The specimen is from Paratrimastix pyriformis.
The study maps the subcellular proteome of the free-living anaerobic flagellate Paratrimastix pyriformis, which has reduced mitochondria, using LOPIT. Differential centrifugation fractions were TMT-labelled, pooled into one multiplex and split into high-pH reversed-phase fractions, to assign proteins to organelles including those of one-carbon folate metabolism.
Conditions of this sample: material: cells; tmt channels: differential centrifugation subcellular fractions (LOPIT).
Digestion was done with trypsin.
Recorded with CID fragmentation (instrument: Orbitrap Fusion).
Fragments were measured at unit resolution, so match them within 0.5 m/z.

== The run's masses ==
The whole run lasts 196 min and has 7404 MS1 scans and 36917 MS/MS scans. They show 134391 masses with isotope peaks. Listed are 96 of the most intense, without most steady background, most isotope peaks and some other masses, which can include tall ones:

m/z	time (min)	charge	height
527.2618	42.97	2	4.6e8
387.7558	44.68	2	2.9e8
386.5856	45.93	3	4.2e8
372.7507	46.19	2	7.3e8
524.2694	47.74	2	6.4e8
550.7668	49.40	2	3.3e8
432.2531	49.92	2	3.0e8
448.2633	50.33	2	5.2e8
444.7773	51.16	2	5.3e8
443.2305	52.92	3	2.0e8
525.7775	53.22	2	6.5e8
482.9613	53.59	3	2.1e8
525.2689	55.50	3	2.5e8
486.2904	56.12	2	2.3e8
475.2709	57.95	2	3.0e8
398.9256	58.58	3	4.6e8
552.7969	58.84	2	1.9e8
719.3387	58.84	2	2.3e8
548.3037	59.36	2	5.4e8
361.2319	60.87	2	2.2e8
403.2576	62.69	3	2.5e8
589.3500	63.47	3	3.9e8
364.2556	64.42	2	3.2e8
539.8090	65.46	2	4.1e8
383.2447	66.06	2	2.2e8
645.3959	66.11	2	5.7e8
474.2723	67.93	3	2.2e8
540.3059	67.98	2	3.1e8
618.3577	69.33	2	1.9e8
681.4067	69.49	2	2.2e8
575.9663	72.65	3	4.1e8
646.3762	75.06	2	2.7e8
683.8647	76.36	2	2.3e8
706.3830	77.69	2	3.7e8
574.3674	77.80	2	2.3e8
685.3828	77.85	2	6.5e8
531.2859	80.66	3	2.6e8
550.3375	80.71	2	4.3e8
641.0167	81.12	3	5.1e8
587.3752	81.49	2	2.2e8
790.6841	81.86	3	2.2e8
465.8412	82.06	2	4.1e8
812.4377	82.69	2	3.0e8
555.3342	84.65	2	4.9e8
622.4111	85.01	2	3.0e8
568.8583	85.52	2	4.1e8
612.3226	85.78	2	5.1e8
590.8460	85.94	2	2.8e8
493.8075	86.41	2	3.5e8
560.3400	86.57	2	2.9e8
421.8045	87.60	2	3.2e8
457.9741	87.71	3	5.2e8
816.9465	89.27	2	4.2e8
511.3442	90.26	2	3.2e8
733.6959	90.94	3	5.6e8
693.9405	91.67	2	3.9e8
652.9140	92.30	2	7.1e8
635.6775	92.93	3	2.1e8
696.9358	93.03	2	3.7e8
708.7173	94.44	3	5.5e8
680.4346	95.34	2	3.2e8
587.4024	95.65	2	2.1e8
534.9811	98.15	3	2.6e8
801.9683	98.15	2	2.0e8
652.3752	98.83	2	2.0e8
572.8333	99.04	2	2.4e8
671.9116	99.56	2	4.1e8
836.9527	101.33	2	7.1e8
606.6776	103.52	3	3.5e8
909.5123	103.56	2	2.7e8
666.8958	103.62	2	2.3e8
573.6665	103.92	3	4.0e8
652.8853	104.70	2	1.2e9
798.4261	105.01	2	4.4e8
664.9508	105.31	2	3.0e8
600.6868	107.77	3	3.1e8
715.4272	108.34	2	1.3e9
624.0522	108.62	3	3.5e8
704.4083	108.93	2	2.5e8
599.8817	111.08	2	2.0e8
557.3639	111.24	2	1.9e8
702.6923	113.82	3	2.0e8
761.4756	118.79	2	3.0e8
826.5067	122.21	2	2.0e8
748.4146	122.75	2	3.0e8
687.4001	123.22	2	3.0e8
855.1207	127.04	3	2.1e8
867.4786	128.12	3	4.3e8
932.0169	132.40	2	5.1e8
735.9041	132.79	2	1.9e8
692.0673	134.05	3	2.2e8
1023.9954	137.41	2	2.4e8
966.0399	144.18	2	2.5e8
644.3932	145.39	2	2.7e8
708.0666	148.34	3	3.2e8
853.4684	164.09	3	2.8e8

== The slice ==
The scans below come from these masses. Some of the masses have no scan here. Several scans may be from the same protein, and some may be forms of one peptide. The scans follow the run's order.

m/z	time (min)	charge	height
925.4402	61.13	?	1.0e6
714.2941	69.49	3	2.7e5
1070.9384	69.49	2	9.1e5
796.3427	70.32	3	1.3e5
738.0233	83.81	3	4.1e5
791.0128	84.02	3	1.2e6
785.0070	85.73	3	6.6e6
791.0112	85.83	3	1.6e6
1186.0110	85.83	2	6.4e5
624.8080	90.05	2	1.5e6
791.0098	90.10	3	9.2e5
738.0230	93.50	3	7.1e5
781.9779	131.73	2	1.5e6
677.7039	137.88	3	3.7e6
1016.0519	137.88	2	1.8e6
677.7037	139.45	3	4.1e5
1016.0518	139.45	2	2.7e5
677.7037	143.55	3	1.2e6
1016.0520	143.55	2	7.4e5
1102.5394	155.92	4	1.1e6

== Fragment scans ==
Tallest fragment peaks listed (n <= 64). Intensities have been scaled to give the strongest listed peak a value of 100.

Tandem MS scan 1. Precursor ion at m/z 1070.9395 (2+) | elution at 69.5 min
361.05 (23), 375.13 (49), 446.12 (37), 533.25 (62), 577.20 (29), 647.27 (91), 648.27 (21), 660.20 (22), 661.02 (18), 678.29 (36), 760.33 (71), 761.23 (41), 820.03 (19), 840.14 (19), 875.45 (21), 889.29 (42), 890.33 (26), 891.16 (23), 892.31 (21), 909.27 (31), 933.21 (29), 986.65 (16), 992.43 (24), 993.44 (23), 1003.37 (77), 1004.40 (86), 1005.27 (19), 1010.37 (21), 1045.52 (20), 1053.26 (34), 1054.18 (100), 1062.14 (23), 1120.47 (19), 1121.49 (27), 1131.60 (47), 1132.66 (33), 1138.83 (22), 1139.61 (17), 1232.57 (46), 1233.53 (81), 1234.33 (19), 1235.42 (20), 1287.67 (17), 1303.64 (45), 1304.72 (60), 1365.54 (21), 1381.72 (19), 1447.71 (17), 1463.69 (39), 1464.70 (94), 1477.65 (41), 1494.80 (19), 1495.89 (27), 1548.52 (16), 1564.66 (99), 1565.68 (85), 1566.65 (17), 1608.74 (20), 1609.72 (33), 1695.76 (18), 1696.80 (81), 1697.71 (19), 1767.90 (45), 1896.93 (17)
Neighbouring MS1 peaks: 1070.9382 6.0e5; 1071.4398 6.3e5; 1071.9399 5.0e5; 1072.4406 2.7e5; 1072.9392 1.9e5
Ions assigned: 361.05 -> y3 +DAR, 533.25 -> y5 +GD, 647.27 -> y6 +N, 760.33 -> y7 +L, 889.29 -> y8 +E, 1003.37 -> y9 +N, 1131.60 -> y10 +Q, 1232.57 -> y11 +T, 1303.64 -> y12 +A, 1463.69 -> y13 +C(cam), 1564.66 -> y14 +T, 1695.76 -> y15 +M, 375.13 -> b3 +C(cam)DV, 446.12 -> b4 +A, 577.20 -> b5 +M, 678.29 -> b6 +T, 909.27 -> b8 +C(cam)A, 1010.37 -> b9 +T, 1608.74 -> b14, 660.20 -> b6-H2O, 992.43 -> b9-H2O, 1120.47 -> b10-H2O, 1121.49 -> b10-NH3, 1235.42 -> b11-NH3, 1062.14 -> prec-H2O(2+), 648.27 -> y6 M+1, 761.23 -> y7 M+1, 890.33 -> y8 M+1, 1132.66 -> y10 M+1, 1565.68 -> y14 M+1
Proposed peptide: C(cam)DVAMTC(cam)ATQNELNGDDAR - very strong, 99%

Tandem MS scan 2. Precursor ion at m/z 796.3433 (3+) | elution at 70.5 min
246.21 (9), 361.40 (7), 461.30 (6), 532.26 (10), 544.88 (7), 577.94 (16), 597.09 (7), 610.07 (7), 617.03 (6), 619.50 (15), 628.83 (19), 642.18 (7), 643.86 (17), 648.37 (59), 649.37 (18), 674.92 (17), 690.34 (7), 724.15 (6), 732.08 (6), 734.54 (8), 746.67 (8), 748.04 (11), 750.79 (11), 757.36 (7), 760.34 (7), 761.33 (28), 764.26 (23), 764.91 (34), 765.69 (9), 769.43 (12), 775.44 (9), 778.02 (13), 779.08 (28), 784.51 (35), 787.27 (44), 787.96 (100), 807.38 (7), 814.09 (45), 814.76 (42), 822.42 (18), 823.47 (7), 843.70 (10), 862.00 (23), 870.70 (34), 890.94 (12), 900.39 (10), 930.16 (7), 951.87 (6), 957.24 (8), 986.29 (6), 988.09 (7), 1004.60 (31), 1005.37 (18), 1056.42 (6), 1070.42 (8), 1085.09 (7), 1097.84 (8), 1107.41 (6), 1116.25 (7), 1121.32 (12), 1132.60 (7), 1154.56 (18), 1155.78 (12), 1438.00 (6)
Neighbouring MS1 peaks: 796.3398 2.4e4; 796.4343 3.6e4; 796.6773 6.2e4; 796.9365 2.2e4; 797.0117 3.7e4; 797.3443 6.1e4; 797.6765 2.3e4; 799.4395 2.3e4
Ions assigned: 246.21 -> y2 +AR, 361.40 -> y3 +D, 648.37 -> y6 +N(deam)GD, 761.33 -> y7 +L, 1004.60 -> y9 +NE, 1132.60 -> y10 +Q, 822.42 -> b5, 1154.56 -> b8 +TC(cam)A, 577.94 -> b8(2+), 814.09 -> b12(2+), 870.70 -> b13(2+) +L, 643.86 -> y12-H2O(2+), 619.50 -> b9-H2O(2+), 649.37 -> y6 M+1, 823.47 -> b5 M+1
Proposed peptide: (tmt)-C(cam)DVAM(ox)TC(cam)ATQNELN(deam)GDDAR - strong, 90%

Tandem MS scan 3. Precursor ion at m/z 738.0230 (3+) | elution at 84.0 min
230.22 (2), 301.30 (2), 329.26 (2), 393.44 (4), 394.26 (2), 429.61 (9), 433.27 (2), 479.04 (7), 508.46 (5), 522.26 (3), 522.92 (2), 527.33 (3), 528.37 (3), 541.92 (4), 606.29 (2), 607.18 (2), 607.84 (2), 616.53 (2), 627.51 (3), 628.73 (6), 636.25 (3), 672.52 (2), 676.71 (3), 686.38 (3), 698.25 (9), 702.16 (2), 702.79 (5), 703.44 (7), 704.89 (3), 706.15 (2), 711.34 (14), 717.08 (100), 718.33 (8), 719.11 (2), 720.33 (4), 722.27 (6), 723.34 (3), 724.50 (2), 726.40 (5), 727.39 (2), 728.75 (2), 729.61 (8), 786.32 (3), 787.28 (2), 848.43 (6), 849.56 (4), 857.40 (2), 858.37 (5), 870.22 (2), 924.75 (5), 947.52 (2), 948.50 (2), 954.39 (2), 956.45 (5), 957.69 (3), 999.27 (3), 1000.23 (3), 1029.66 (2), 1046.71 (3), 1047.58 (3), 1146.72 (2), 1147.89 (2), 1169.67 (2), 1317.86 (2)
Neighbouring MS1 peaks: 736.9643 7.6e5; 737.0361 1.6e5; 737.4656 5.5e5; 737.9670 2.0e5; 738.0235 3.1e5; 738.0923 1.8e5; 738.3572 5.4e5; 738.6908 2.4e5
Ions assigned: 636.25 -> y5, 999.27 -> y8 +EM(ox)S, 628.73 -> y11(2+) +SGL, 786.32 -> b7, 429.61 -> b8(2+) +A
Proposed peptide: (tmt)-ASNAGGVAVSGLEM(ox)SQN(deam)SMR - moderate, 70%; else (tmt)-ASNAGGVAVSGLEM(ox)SQ(deam)NSMR - very weak, 10%
Localization is not certain.

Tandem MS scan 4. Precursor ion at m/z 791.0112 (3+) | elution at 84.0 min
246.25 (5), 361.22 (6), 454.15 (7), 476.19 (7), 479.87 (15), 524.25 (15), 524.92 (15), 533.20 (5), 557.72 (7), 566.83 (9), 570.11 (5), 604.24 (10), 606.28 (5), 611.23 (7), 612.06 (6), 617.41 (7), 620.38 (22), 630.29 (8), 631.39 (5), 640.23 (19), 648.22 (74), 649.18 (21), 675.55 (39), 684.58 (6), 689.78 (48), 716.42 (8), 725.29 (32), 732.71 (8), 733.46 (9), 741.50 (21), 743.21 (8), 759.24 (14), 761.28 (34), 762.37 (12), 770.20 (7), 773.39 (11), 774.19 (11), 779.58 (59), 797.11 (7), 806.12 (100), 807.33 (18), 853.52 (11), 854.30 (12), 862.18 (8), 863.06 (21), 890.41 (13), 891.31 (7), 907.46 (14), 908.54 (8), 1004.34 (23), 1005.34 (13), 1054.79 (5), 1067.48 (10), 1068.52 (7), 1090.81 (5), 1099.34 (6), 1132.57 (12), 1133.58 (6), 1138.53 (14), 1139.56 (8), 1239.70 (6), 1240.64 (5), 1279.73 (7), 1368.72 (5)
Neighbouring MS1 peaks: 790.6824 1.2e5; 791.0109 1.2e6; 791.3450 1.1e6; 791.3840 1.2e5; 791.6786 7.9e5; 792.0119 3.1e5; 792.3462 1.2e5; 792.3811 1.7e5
Against scan 2, this peptide measures about 16.00 Da lighter. Shared peaks include that scan's y2, y3, y6, y7, y9 and y10. Moved by the same mass, divided by the ion's charge: that scan's b8 to 1138.53, b12(2+) to 806.12.
Ions assigned: 246.25 -> y2 +AR, 361.22 -> y3 +D, 476.19 -> y4 +D, 533.20 -> y5 +G, 648.22 -> y6 +N(deam), 761.28 -> y7 +L, 890.41 -> y8 +E, 1004.34 -> y9 +N, 1132.57 -> y10 +Q, 566.83 -> y10(2+), 617.41 -> y11(2+) +T, 604.24 -> b3 +(tmt)-C(cam)DV, 907.46 -> b6 +AMT, 1067.48 -> b7 +C(cam), 1138.53 -> b8 +A, 1239.70 -> b9 +T, 620.38 -> b9(2+), 684.58 -> b10(2+) +Q, 741.50 -> b11(2+) +N, 806.12 -> b12(2+) +E, 630.29 -> y6-H2O, 743.21 -> y7-H2O, 557.72 -> y10-H2O(2+), 611.23 -> b9-H2O(2+), 853.52 -> b13-H2O(2+), 675.55 -> b4 or b10-H2O(2+), 732.71 -> y13(2+) or b11-H2O(2+), 649.18 -> y6 M+1, 762.37 -> y7 M+1, 891.31 -> y8 M+1, 908.54 -> b6 M+1, 1005.34 -> y9 M+1, 1068.52 -> b7 M+1, 1133.58 -> y10 M+1, 1139.56 -> b8 M+1, 1240.64 -> b9 M+1
Proposed peptide: (tmt)-C(cam)DVAMTC(cam)ATQNELN(deam)GDDAR - very strong, 98%

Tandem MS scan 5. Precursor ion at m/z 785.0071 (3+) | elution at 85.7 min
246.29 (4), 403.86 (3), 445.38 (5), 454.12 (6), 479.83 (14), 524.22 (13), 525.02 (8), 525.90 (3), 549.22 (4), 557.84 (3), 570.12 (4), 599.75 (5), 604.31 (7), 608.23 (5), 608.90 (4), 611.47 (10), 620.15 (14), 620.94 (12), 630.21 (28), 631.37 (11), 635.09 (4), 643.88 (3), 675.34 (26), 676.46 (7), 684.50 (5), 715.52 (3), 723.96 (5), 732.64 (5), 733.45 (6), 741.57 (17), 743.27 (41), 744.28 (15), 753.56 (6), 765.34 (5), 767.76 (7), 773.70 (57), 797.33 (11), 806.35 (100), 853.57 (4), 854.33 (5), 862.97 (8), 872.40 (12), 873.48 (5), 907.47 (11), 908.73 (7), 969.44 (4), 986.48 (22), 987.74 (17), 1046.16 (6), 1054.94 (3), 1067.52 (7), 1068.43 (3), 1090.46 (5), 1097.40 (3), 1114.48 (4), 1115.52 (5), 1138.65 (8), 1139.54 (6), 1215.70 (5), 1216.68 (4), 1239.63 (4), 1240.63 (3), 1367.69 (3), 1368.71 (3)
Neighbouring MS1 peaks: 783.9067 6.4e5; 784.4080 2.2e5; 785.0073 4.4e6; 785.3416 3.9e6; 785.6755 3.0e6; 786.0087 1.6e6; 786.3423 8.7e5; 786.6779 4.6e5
Against scan 4, the neutral mass is about 18.01 Da lighter. Recurring here: that scan's b6, b7, b8, b9, b9(2+), b10(2+), b11(2+) and y2. Shifted by that mass: that scan's y6 to 630.21, y7 to 743.27, y8 to 872.40, y9 to 986.48, y10 to 1114.48.
Ions assigned: 246.29 -> y2 +AR, 630.21 -> y6, 743.27 -> y7 +L, 872.40 -> y8 +E, 986.48 -> y9 +N, 1114.48 -> y10 +Q, 557.84 -> y10(2+), 608.23 -> y11(2+) +T, 643.88 -> y12(2+) +A, 723.96 -> y13(2+) +C(cam), 604.31 -> b3 +(tmt)-C(cam)DV, 675.34 -> b4 +A, 806.35 -> b5 +M, 907.47 -> b6 +T, 1067.52 -> b7 +C(cam), 1138.65 -> b8 +A, 1239.63 -> b9 +T, 620.15 -> b9(2+), 1367.69 -> b10 +Q, 684.50 -> b10(2+), 741.57 -> b11(2+) +N, 969.44 -> y9-NH3, 765.34 -> y14-H2O(2+), 611.47 -> b9-H2O(2+), 797.33 -> b12-H2O(2+) or b12-NH3(2+), 631.37 -> y6 M+1, 676.46 -> b4 M+1, 744.28 -> y7 M+1, 873.48 -> y8 M+1, 1068.43 -> b7 M+1, 1139.54 -> b8 M+1, 1240.63 -> b9 M+1, 1368.71 -> b10 M+1
Proposed peptide: (tmt)-C(cam)DVAMTC(cam)ATQNELN(-nh3)GDDAR - moderate, 70%

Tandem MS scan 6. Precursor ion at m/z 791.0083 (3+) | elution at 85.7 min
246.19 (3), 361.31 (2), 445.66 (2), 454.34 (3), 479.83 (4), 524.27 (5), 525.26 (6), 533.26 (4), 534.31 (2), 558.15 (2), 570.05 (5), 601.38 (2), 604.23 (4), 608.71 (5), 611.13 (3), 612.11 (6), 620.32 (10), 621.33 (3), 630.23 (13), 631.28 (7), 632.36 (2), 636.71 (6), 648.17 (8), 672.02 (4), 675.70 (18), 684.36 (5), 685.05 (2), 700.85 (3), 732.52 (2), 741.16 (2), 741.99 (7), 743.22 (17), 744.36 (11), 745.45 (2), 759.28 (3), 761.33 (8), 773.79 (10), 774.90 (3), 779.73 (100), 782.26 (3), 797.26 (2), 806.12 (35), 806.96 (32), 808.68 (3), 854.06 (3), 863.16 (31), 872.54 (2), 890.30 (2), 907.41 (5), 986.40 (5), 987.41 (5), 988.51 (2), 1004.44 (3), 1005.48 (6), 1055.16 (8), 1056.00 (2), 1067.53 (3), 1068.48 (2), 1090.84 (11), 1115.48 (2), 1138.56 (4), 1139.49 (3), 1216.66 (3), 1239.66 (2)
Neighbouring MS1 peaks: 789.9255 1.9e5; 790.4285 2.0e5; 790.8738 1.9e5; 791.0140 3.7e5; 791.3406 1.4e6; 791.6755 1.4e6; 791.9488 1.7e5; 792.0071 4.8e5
The same precursor as scan 4, but 2 min later. The peaks in common include that scan's b12(2+), y2, y3, y5, y6, y7, y8 and y9.
Ions assigned: 246.19 -> y2 +AR, 361.31 -> y3 +D, 533.26 -> y5 +GD, 648.17 -> y6 +N(deam), 761.33 -> y7 +L, 890.30 -> y8 +E, 1004.44 -> y9 +N, 604.23 -> b3 +(tmt)-C(cam)DV, 907.41 -> b6 +AMT, 1067.53 -> b7 +C(cam), 1138.56 -> b8 +A, 1239.66 -> b9 +T, 620.32 -> b9(2+), 684.36 -> b10(2+) +Q, 806.12 -> b12(2+) +NE, 630.23 -> y6-H2O, 743.22 -> y7-H2O, 675.70 -> b10-H2O(2+) or b10-NH3(2+), 1068.48 -> b7 M+1, 1139.49 -> b8 M+1
Proposed peptide: (tmt)-C(cam)DVAMTC(cam)ATQNELN(deam)GDDAR - very strong, 98%

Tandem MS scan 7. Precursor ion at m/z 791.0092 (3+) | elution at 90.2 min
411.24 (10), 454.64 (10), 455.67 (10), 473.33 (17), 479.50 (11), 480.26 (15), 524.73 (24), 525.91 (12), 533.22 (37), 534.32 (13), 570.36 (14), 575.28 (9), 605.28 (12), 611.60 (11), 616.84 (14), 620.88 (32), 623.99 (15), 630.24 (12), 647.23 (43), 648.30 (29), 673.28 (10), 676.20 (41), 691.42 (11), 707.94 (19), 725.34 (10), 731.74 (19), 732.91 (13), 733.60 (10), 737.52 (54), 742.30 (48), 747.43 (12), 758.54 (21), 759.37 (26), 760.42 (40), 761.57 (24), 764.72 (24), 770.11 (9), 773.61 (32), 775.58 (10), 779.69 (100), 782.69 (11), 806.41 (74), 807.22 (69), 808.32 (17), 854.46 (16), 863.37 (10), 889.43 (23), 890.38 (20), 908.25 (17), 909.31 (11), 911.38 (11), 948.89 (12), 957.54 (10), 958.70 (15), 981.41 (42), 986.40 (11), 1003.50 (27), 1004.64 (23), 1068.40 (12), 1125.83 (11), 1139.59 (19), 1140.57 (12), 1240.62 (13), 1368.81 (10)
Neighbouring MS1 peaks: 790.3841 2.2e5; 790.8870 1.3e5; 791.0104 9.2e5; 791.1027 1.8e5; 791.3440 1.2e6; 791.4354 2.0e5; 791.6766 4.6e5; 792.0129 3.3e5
Ions assigned: no ion series assigned
Proposed peptide: not identified

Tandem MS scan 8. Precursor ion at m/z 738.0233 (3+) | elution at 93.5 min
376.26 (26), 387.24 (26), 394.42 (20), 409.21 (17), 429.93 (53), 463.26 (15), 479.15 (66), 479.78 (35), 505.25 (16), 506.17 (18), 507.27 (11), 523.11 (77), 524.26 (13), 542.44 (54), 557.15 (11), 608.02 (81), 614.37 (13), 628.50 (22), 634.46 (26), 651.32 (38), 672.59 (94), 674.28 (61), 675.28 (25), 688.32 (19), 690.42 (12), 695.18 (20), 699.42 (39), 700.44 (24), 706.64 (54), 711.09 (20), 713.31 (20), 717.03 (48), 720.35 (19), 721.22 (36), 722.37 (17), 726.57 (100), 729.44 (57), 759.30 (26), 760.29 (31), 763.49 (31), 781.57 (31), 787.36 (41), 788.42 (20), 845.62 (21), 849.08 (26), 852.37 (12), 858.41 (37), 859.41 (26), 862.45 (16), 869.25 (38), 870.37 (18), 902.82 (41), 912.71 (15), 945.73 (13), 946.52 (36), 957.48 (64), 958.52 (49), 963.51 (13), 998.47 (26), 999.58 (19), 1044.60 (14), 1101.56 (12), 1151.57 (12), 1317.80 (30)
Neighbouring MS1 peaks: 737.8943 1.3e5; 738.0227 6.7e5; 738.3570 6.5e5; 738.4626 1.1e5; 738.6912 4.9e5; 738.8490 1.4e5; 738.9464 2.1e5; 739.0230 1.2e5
Ions assigned: 409.21 -> y3 +SM(ox)R, 523.11 -> y4 +N, 651.32 -> y5 +Q, 869.25 -> y7 +MS, 998.47 -> y8 +E, 628.50 -> y11(2+) +SGL, 713.31 -> y13(2+) +AV, 688.32 -> b6, 787.36 -> b7 +V, 858.41 -> b8 +A, 957.48 -> b9 +V, 1044.60 -> b10 +S, 1101.56 -> b11 +G, 608.02 -> b12(2+) +L, 672.59 -> b13(2+) +E, 781.57 -> b15(2+) +MS, 845.62 -> b16(2+) +Q, 902.82 -> b17(2+) +N, 505.25 -> y4-H2O, 506.17 -> y4-NH3, 720.35 -> y6-H2O, 557.15 -> b4-NH3, 542.44 -> b11-H2O(2+), 524.26 -> y4 M+1, 788.42 -> b7 M+1, 859.41 -> b8 M+1, 870.37 -> y7 M+1, 958.52 -> b9 M+1, 999.58 -> y8 M+1
Proposed peptide: (tmt)-ASN(deam)AGGVAVSGLEMSQNSM(ox)R - strong, 90%

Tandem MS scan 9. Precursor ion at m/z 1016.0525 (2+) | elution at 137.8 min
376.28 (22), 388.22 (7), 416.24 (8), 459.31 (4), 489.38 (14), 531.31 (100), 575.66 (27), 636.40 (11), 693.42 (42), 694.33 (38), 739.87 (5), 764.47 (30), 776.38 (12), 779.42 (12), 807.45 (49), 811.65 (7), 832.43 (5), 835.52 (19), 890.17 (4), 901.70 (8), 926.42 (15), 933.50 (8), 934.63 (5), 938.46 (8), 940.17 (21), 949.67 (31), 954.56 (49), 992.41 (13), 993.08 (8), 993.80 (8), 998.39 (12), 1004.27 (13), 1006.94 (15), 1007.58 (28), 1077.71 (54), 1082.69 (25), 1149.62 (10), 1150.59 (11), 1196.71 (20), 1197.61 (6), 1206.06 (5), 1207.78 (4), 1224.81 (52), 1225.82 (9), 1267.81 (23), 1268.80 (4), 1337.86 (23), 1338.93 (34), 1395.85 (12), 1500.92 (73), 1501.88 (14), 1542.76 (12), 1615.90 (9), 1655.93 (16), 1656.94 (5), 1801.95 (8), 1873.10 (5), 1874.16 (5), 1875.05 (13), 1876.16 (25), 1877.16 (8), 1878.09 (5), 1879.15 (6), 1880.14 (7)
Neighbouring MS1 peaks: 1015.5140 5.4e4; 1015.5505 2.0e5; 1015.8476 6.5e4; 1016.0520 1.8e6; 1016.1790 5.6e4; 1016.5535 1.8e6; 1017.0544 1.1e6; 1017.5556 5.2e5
Ions assigned: 376.28 -> y1 +K(tmt), 489.38 -> y2 +L, 636.40 -> y3 +F, 693.42 -> y4 +G, 764.47 -> y5 +A, 835.52 -> y6 +A, 949.67 -> y7 +N, 1077.71 -> y9 +GA, 1224.81 -> y10 +F, 1337.86 -> y11 +L, 1500.92 -> y12 +Y, 1615.90 -> y13 +D, 416.24 -> b2 +(tmt)-GQ(deam), 531.31 -> b3 +D, 807.45 -> b5 +YL, 954.56 -> b6 +F, 1082.69 -> b8 +GA, 1196.71 -> b9 +N, 1267.81 -> b10 +A, 1338.93 -> b11 +A, 1395.85 -> b12 +G, 1542.76 -> b13 +F, 1655.93 -> b14 +L, 1207.78 -> y10-NH3, 388.22 -> a2, 779.42 -> a5, 926.42 -> a6, 1006.94 -> prec-H2O(2+), 1197.61 -> b9 M+1, 1225.82 -> y10 M+1, 1268.80 -> b10 M+1, 1501.88 -> y12 M+1, 1656.94 -> b14 M+1
Proposed peptide: (tmt)-GQ(deam)DYLFGANAAGFLK(tmt) - strong, 95%

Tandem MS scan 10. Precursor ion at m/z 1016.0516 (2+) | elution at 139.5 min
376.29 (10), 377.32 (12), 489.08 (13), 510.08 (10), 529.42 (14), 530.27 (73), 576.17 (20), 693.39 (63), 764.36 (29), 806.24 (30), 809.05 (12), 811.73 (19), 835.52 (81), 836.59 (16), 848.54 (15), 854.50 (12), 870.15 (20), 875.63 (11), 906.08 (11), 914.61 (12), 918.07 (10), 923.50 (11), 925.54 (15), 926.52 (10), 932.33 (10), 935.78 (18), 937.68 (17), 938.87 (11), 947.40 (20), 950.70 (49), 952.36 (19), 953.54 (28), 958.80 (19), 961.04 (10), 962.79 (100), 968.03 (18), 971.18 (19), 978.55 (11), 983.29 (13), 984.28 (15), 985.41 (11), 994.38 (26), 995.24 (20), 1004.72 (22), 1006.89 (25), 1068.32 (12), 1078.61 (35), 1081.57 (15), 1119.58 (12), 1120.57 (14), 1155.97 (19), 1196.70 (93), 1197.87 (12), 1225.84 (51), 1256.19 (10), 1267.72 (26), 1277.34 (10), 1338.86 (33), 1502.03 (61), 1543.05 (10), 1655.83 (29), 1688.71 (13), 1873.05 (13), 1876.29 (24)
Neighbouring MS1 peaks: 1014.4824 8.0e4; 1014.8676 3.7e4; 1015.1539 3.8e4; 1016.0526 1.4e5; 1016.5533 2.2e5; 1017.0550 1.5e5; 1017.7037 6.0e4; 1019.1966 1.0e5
The same precursor as scan 9, but 2 min later. A modification may sit on another residue here, which would move the fragments between the two sites. Shared peaks include that scan's b9, b10, b14, y1, y5 and y6.
Ions assigned: 376.29 -> y1 +K(tmt), 764.36 -> y5, 835.52 -> y6 +A, 950.70 -> y7 +N(deam), 1078.61 -> y9 +GA, 1225.84 -> y10 +F, 1338.86 -> y11 +L, 1502.03 -> y12 +Y, 809.05 -> y13(2+) +D, 530.27 -> b3 +(tmt)-GQD, 806.24 -> b5 +YL, 953.54 -> b6 +F, 1081.57 -> b8 +GA, 1196.70 -> b9 +N(deam), 1267.72 -> b10 +A, 1655.83 -> b14, 925.54 -> a6, 693.39 -> b4 or y4, 836.59 -> y6 M+1, 1197.87 -> b9 M+1
Proposed peptide: (tmt)-GQDYLFGAN(deam)AAGFLK(tmt) - very strong, 99%

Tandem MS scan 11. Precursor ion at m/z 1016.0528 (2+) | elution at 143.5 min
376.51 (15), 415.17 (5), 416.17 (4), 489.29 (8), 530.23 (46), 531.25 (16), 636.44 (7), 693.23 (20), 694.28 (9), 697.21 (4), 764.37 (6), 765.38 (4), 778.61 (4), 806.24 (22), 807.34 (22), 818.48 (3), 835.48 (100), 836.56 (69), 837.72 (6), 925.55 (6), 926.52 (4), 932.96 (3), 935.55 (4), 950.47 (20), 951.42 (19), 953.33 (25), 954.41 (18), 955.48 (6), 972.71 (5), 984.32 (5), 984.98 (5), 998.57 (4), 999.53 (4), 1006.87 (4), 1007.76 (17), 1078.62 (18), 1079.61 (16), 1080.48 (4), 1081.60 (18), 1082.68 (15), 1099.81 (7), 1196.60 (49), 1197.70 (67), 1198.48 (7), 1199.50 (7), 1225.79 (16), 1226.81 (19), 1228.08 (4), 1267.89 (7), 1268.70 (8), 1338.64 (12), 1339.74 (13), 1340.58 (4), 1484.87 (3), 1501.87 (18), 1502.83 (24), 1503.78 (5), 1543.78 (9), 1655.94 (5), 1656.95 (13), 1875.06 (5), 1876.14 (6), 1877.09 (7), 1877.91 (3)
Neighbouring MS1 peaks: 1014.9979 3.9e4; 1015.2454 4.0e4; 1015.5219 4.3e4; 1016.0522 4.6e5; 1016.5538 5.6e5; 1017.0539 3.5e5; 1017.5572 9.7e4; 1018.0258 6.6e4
The same precursor as scan 9, but 6 min later. A modification may sit on another residue here, which would move the fragments between the two sites. Recurring here: scan 9's b9, b14, y1, y2, y3, y5 and y6.
Ions assigned: 376.51 -> y1 +K(tmt), 489.29 -> y2 +L, 636.44 -> y3 +F, 764.37 -> y5 +AG, 835.48 -> y6 +A, 950.47 -> y7 +N(deam), 1078.62 -> y9 +GA, 1225.79 -> y10 +F, 1501.87 -> y12 +YL, 415.17 -> b2 +(tmt)-GQ, 530.23 -> b3 +D, 693.23 -> b4 +Y, 806.24 -> b5 +L, 953.33 -> b6 +F, 1081.60 -> b8 +GA, 1196.60 -> b9 +N(deam), 1655.94 -> b14, 818.48 -> y6-NH3, 1484.87 -> y12-NH3, 935.55 -> b6-H2O, 925.55 -> a6, 1338.64 -> b11 or y11, 531.25 -> b3 M+1, 694.28 -> b4 M+1, 765.38 -> y5 M+1, 836.56 -> y6 M+1, 954.41 -> b6 M+1, 1079.61 -> y9 M+1, 1082.68 -> b8 M+1
Proposed peptide: (tmt)-GQDYLFGAN(deam)AAGFLK(tmt) - very strong, 99%

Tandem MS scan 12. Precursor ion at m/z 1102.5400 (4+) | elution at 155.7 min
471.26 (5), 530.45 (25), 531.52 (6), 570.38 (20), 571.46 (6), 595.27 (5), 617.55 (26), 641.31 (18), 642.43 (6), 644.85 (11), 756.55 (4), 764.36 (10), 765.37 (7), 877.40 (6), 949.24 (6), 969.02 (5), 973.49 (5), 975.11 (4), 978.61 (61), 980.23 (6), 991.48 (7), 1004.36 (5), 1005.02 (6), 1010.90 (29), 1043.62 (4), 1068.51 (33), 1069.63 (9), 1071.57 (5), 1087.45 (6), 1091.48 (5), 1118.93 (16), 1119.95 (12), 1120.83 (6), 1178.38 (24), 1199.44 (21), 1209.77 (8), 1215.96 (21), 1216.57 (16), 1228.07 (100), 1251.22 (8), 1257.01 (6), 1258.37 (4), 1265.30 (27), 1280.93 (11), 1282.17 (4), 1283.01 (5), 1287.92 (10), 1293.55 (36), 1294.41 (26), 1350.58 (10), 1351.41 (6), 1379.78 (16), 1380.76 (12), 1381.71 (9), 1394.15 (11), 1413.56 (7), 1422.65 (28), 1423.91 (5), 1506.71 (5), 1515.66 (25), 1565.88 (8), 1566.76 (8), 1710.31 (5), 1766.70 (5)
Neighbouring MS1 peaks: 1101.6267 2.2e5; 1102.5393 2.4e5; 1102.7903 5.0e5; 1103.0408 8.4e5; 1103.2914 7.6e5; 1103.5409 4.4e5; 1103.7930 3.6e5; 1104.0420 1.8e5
Ions assigned: 530.45 -> y3 +PGK(tmt), 617.55 -> y4 +S, 764.36 -> y5 +F, 1068.51 -> y18(2+), 991.48 -> y26(3+), 471.26 -> b2 +(tmt)-QL, 570.38 -> b3 +V, 756.55 -> b5 +AN(deam), 973.49 -> b7 +GC(cam), 1379.78 -> b10 +M(ox)C(cam)V, 1565.88 -> b12 +GE, 1118.93 -> y9 or y19(2+), 531.52 -> y3 M+1, 571.46 -> b3 M+1, 765.37 -> y5 M+1, 1380.76 -> b10 M+1, 1566.76 -> b12 M+1
Proposed peptide: (tmt)-QLVAN(deam)GC(cam)M(ox)C(cam)VGEGSNMGC(cam)TPEAIEVLQHAGLLFSPGK(tmt) - weak, 55%; else (tmt)-QLVAN(deam)GC(cam)MC(cam)VGEGSNM(ox)GC(cam)TPEAIEVLQHAGLLFSPGK(tmt) - very weak, 20%
Localization is not certain.

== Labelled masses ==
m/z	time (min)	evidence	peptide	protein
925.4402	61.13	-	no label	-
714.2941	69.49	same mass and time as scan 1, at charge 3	C(cam)DVAMTC(cam)ATQNELNGDDAR	Glutamate dehydrogenase (A0ABQ8UHX7)
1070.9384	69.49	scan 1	C(cam)DVAMTC(cam)ATQNELNGDDAR	Glutamate dehydrogenase (A0ABQ8UHX7)
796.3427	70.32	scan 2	(tmt)-C(cam)DVAM(ox)TC(cam)ATQNELN(deam)GDDAR	Glutamate dehydrogenase (A0ABQ8UHX7)
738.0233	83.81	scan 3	(tmt)-ASNAGGVAVSGLEM(ox)SQN(deam)SMR (uncertain)	Glutamate dehydrogenase (A0ABQ8UHX7), if the peptide is right
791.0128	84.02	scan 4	(tmt)-C(cam)DVAMTC(cam)ATQNELN(deam)GDDAR	Glutamate dehydrogenase (A0ABQ8UHX7)
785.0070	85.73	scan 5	(tmt)-C(cam)DVAMTC(cam)ATQNELN(-nh3)GDDAR (uncertain)	Glutamate dehydrogenase (A0ABQ8UHX7), if the peptide is right
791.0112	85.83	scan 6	(tmt)-C(cam)DVAMTC(cam)ATQNELN(deam)GDDAR	Glutamate dehydrogenase (A0ABQ8UHX7)
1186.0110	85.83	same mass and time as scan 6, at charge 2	(tmt)-C(cam)DVAMTC(cam)ATQNELN(deam)GDDAR	Glutamate dehydrogenase (A0ABQ8UHX7)
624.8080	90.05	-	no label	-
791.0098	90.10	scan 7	no label	-
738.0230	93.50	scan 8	(tmt)-ASN(deam)AGGVAVSGLEMSQNSM(ox)R	Glutamate dehydrogenase (A0ABQ8UHX7)
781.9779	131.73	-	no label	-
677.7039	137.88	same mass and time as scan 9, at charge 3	(tmt)-GQ(deam)DYLFGANAAGFLK(tmt)	Glutamate dehydrogenase (A0ABQ8UHX7)
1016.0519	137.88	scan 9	(tmt)-GQ(deam)DYLFGANAAGFLK(tmt)	Glutamate dehydrogenase (A0ABQ8UHX7)
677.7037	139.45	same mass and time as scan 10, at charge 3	(tmt)-GQDYLFGAN(deam)AAGFLK(tmt)	Glutamate dehydrogenase (A0ABQ8UHX7)
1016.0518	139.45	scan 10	(tmt)-GQDYLFGAN(deam)AAGFLK(tmt)	Glutamate dehydrogenase (A0ABQ8UHX7)
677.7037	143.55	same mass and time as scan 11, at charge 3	(tmt)-GQDYLFGAN(deam)AAGFLK(tmt)	Glutamate dehydrogenase (A0ABQ8UHX7)
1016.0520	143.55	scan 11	(tmt)-GQDYLFGAN(deam)AAGFLK(tmt)	Glutamate dehydrogenase (A0ABQ8UHX7)
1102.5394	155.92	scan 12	(tmt)-QLVAN(deam)GC(cam)M(ox)C(cam)VGEGSNMGC(cam)TPEAIEVLQHAGLLFSPGK(tmt) (uncertain)	Glutamate dehydrogenase (A0ABQ8UHX7), if the peptide is right

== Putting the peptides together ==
- Scans 1, 2, 4, 6, 8, 9, 10 and 11: 3 peptides of Glutamate dehydrogenase (PAPYR_6291, A0ABQ8UHX7). These scans cover residues 314-332, 370-389 and 422-436 of its 447 residues. Scans 3, 5 and 12 may belong here too.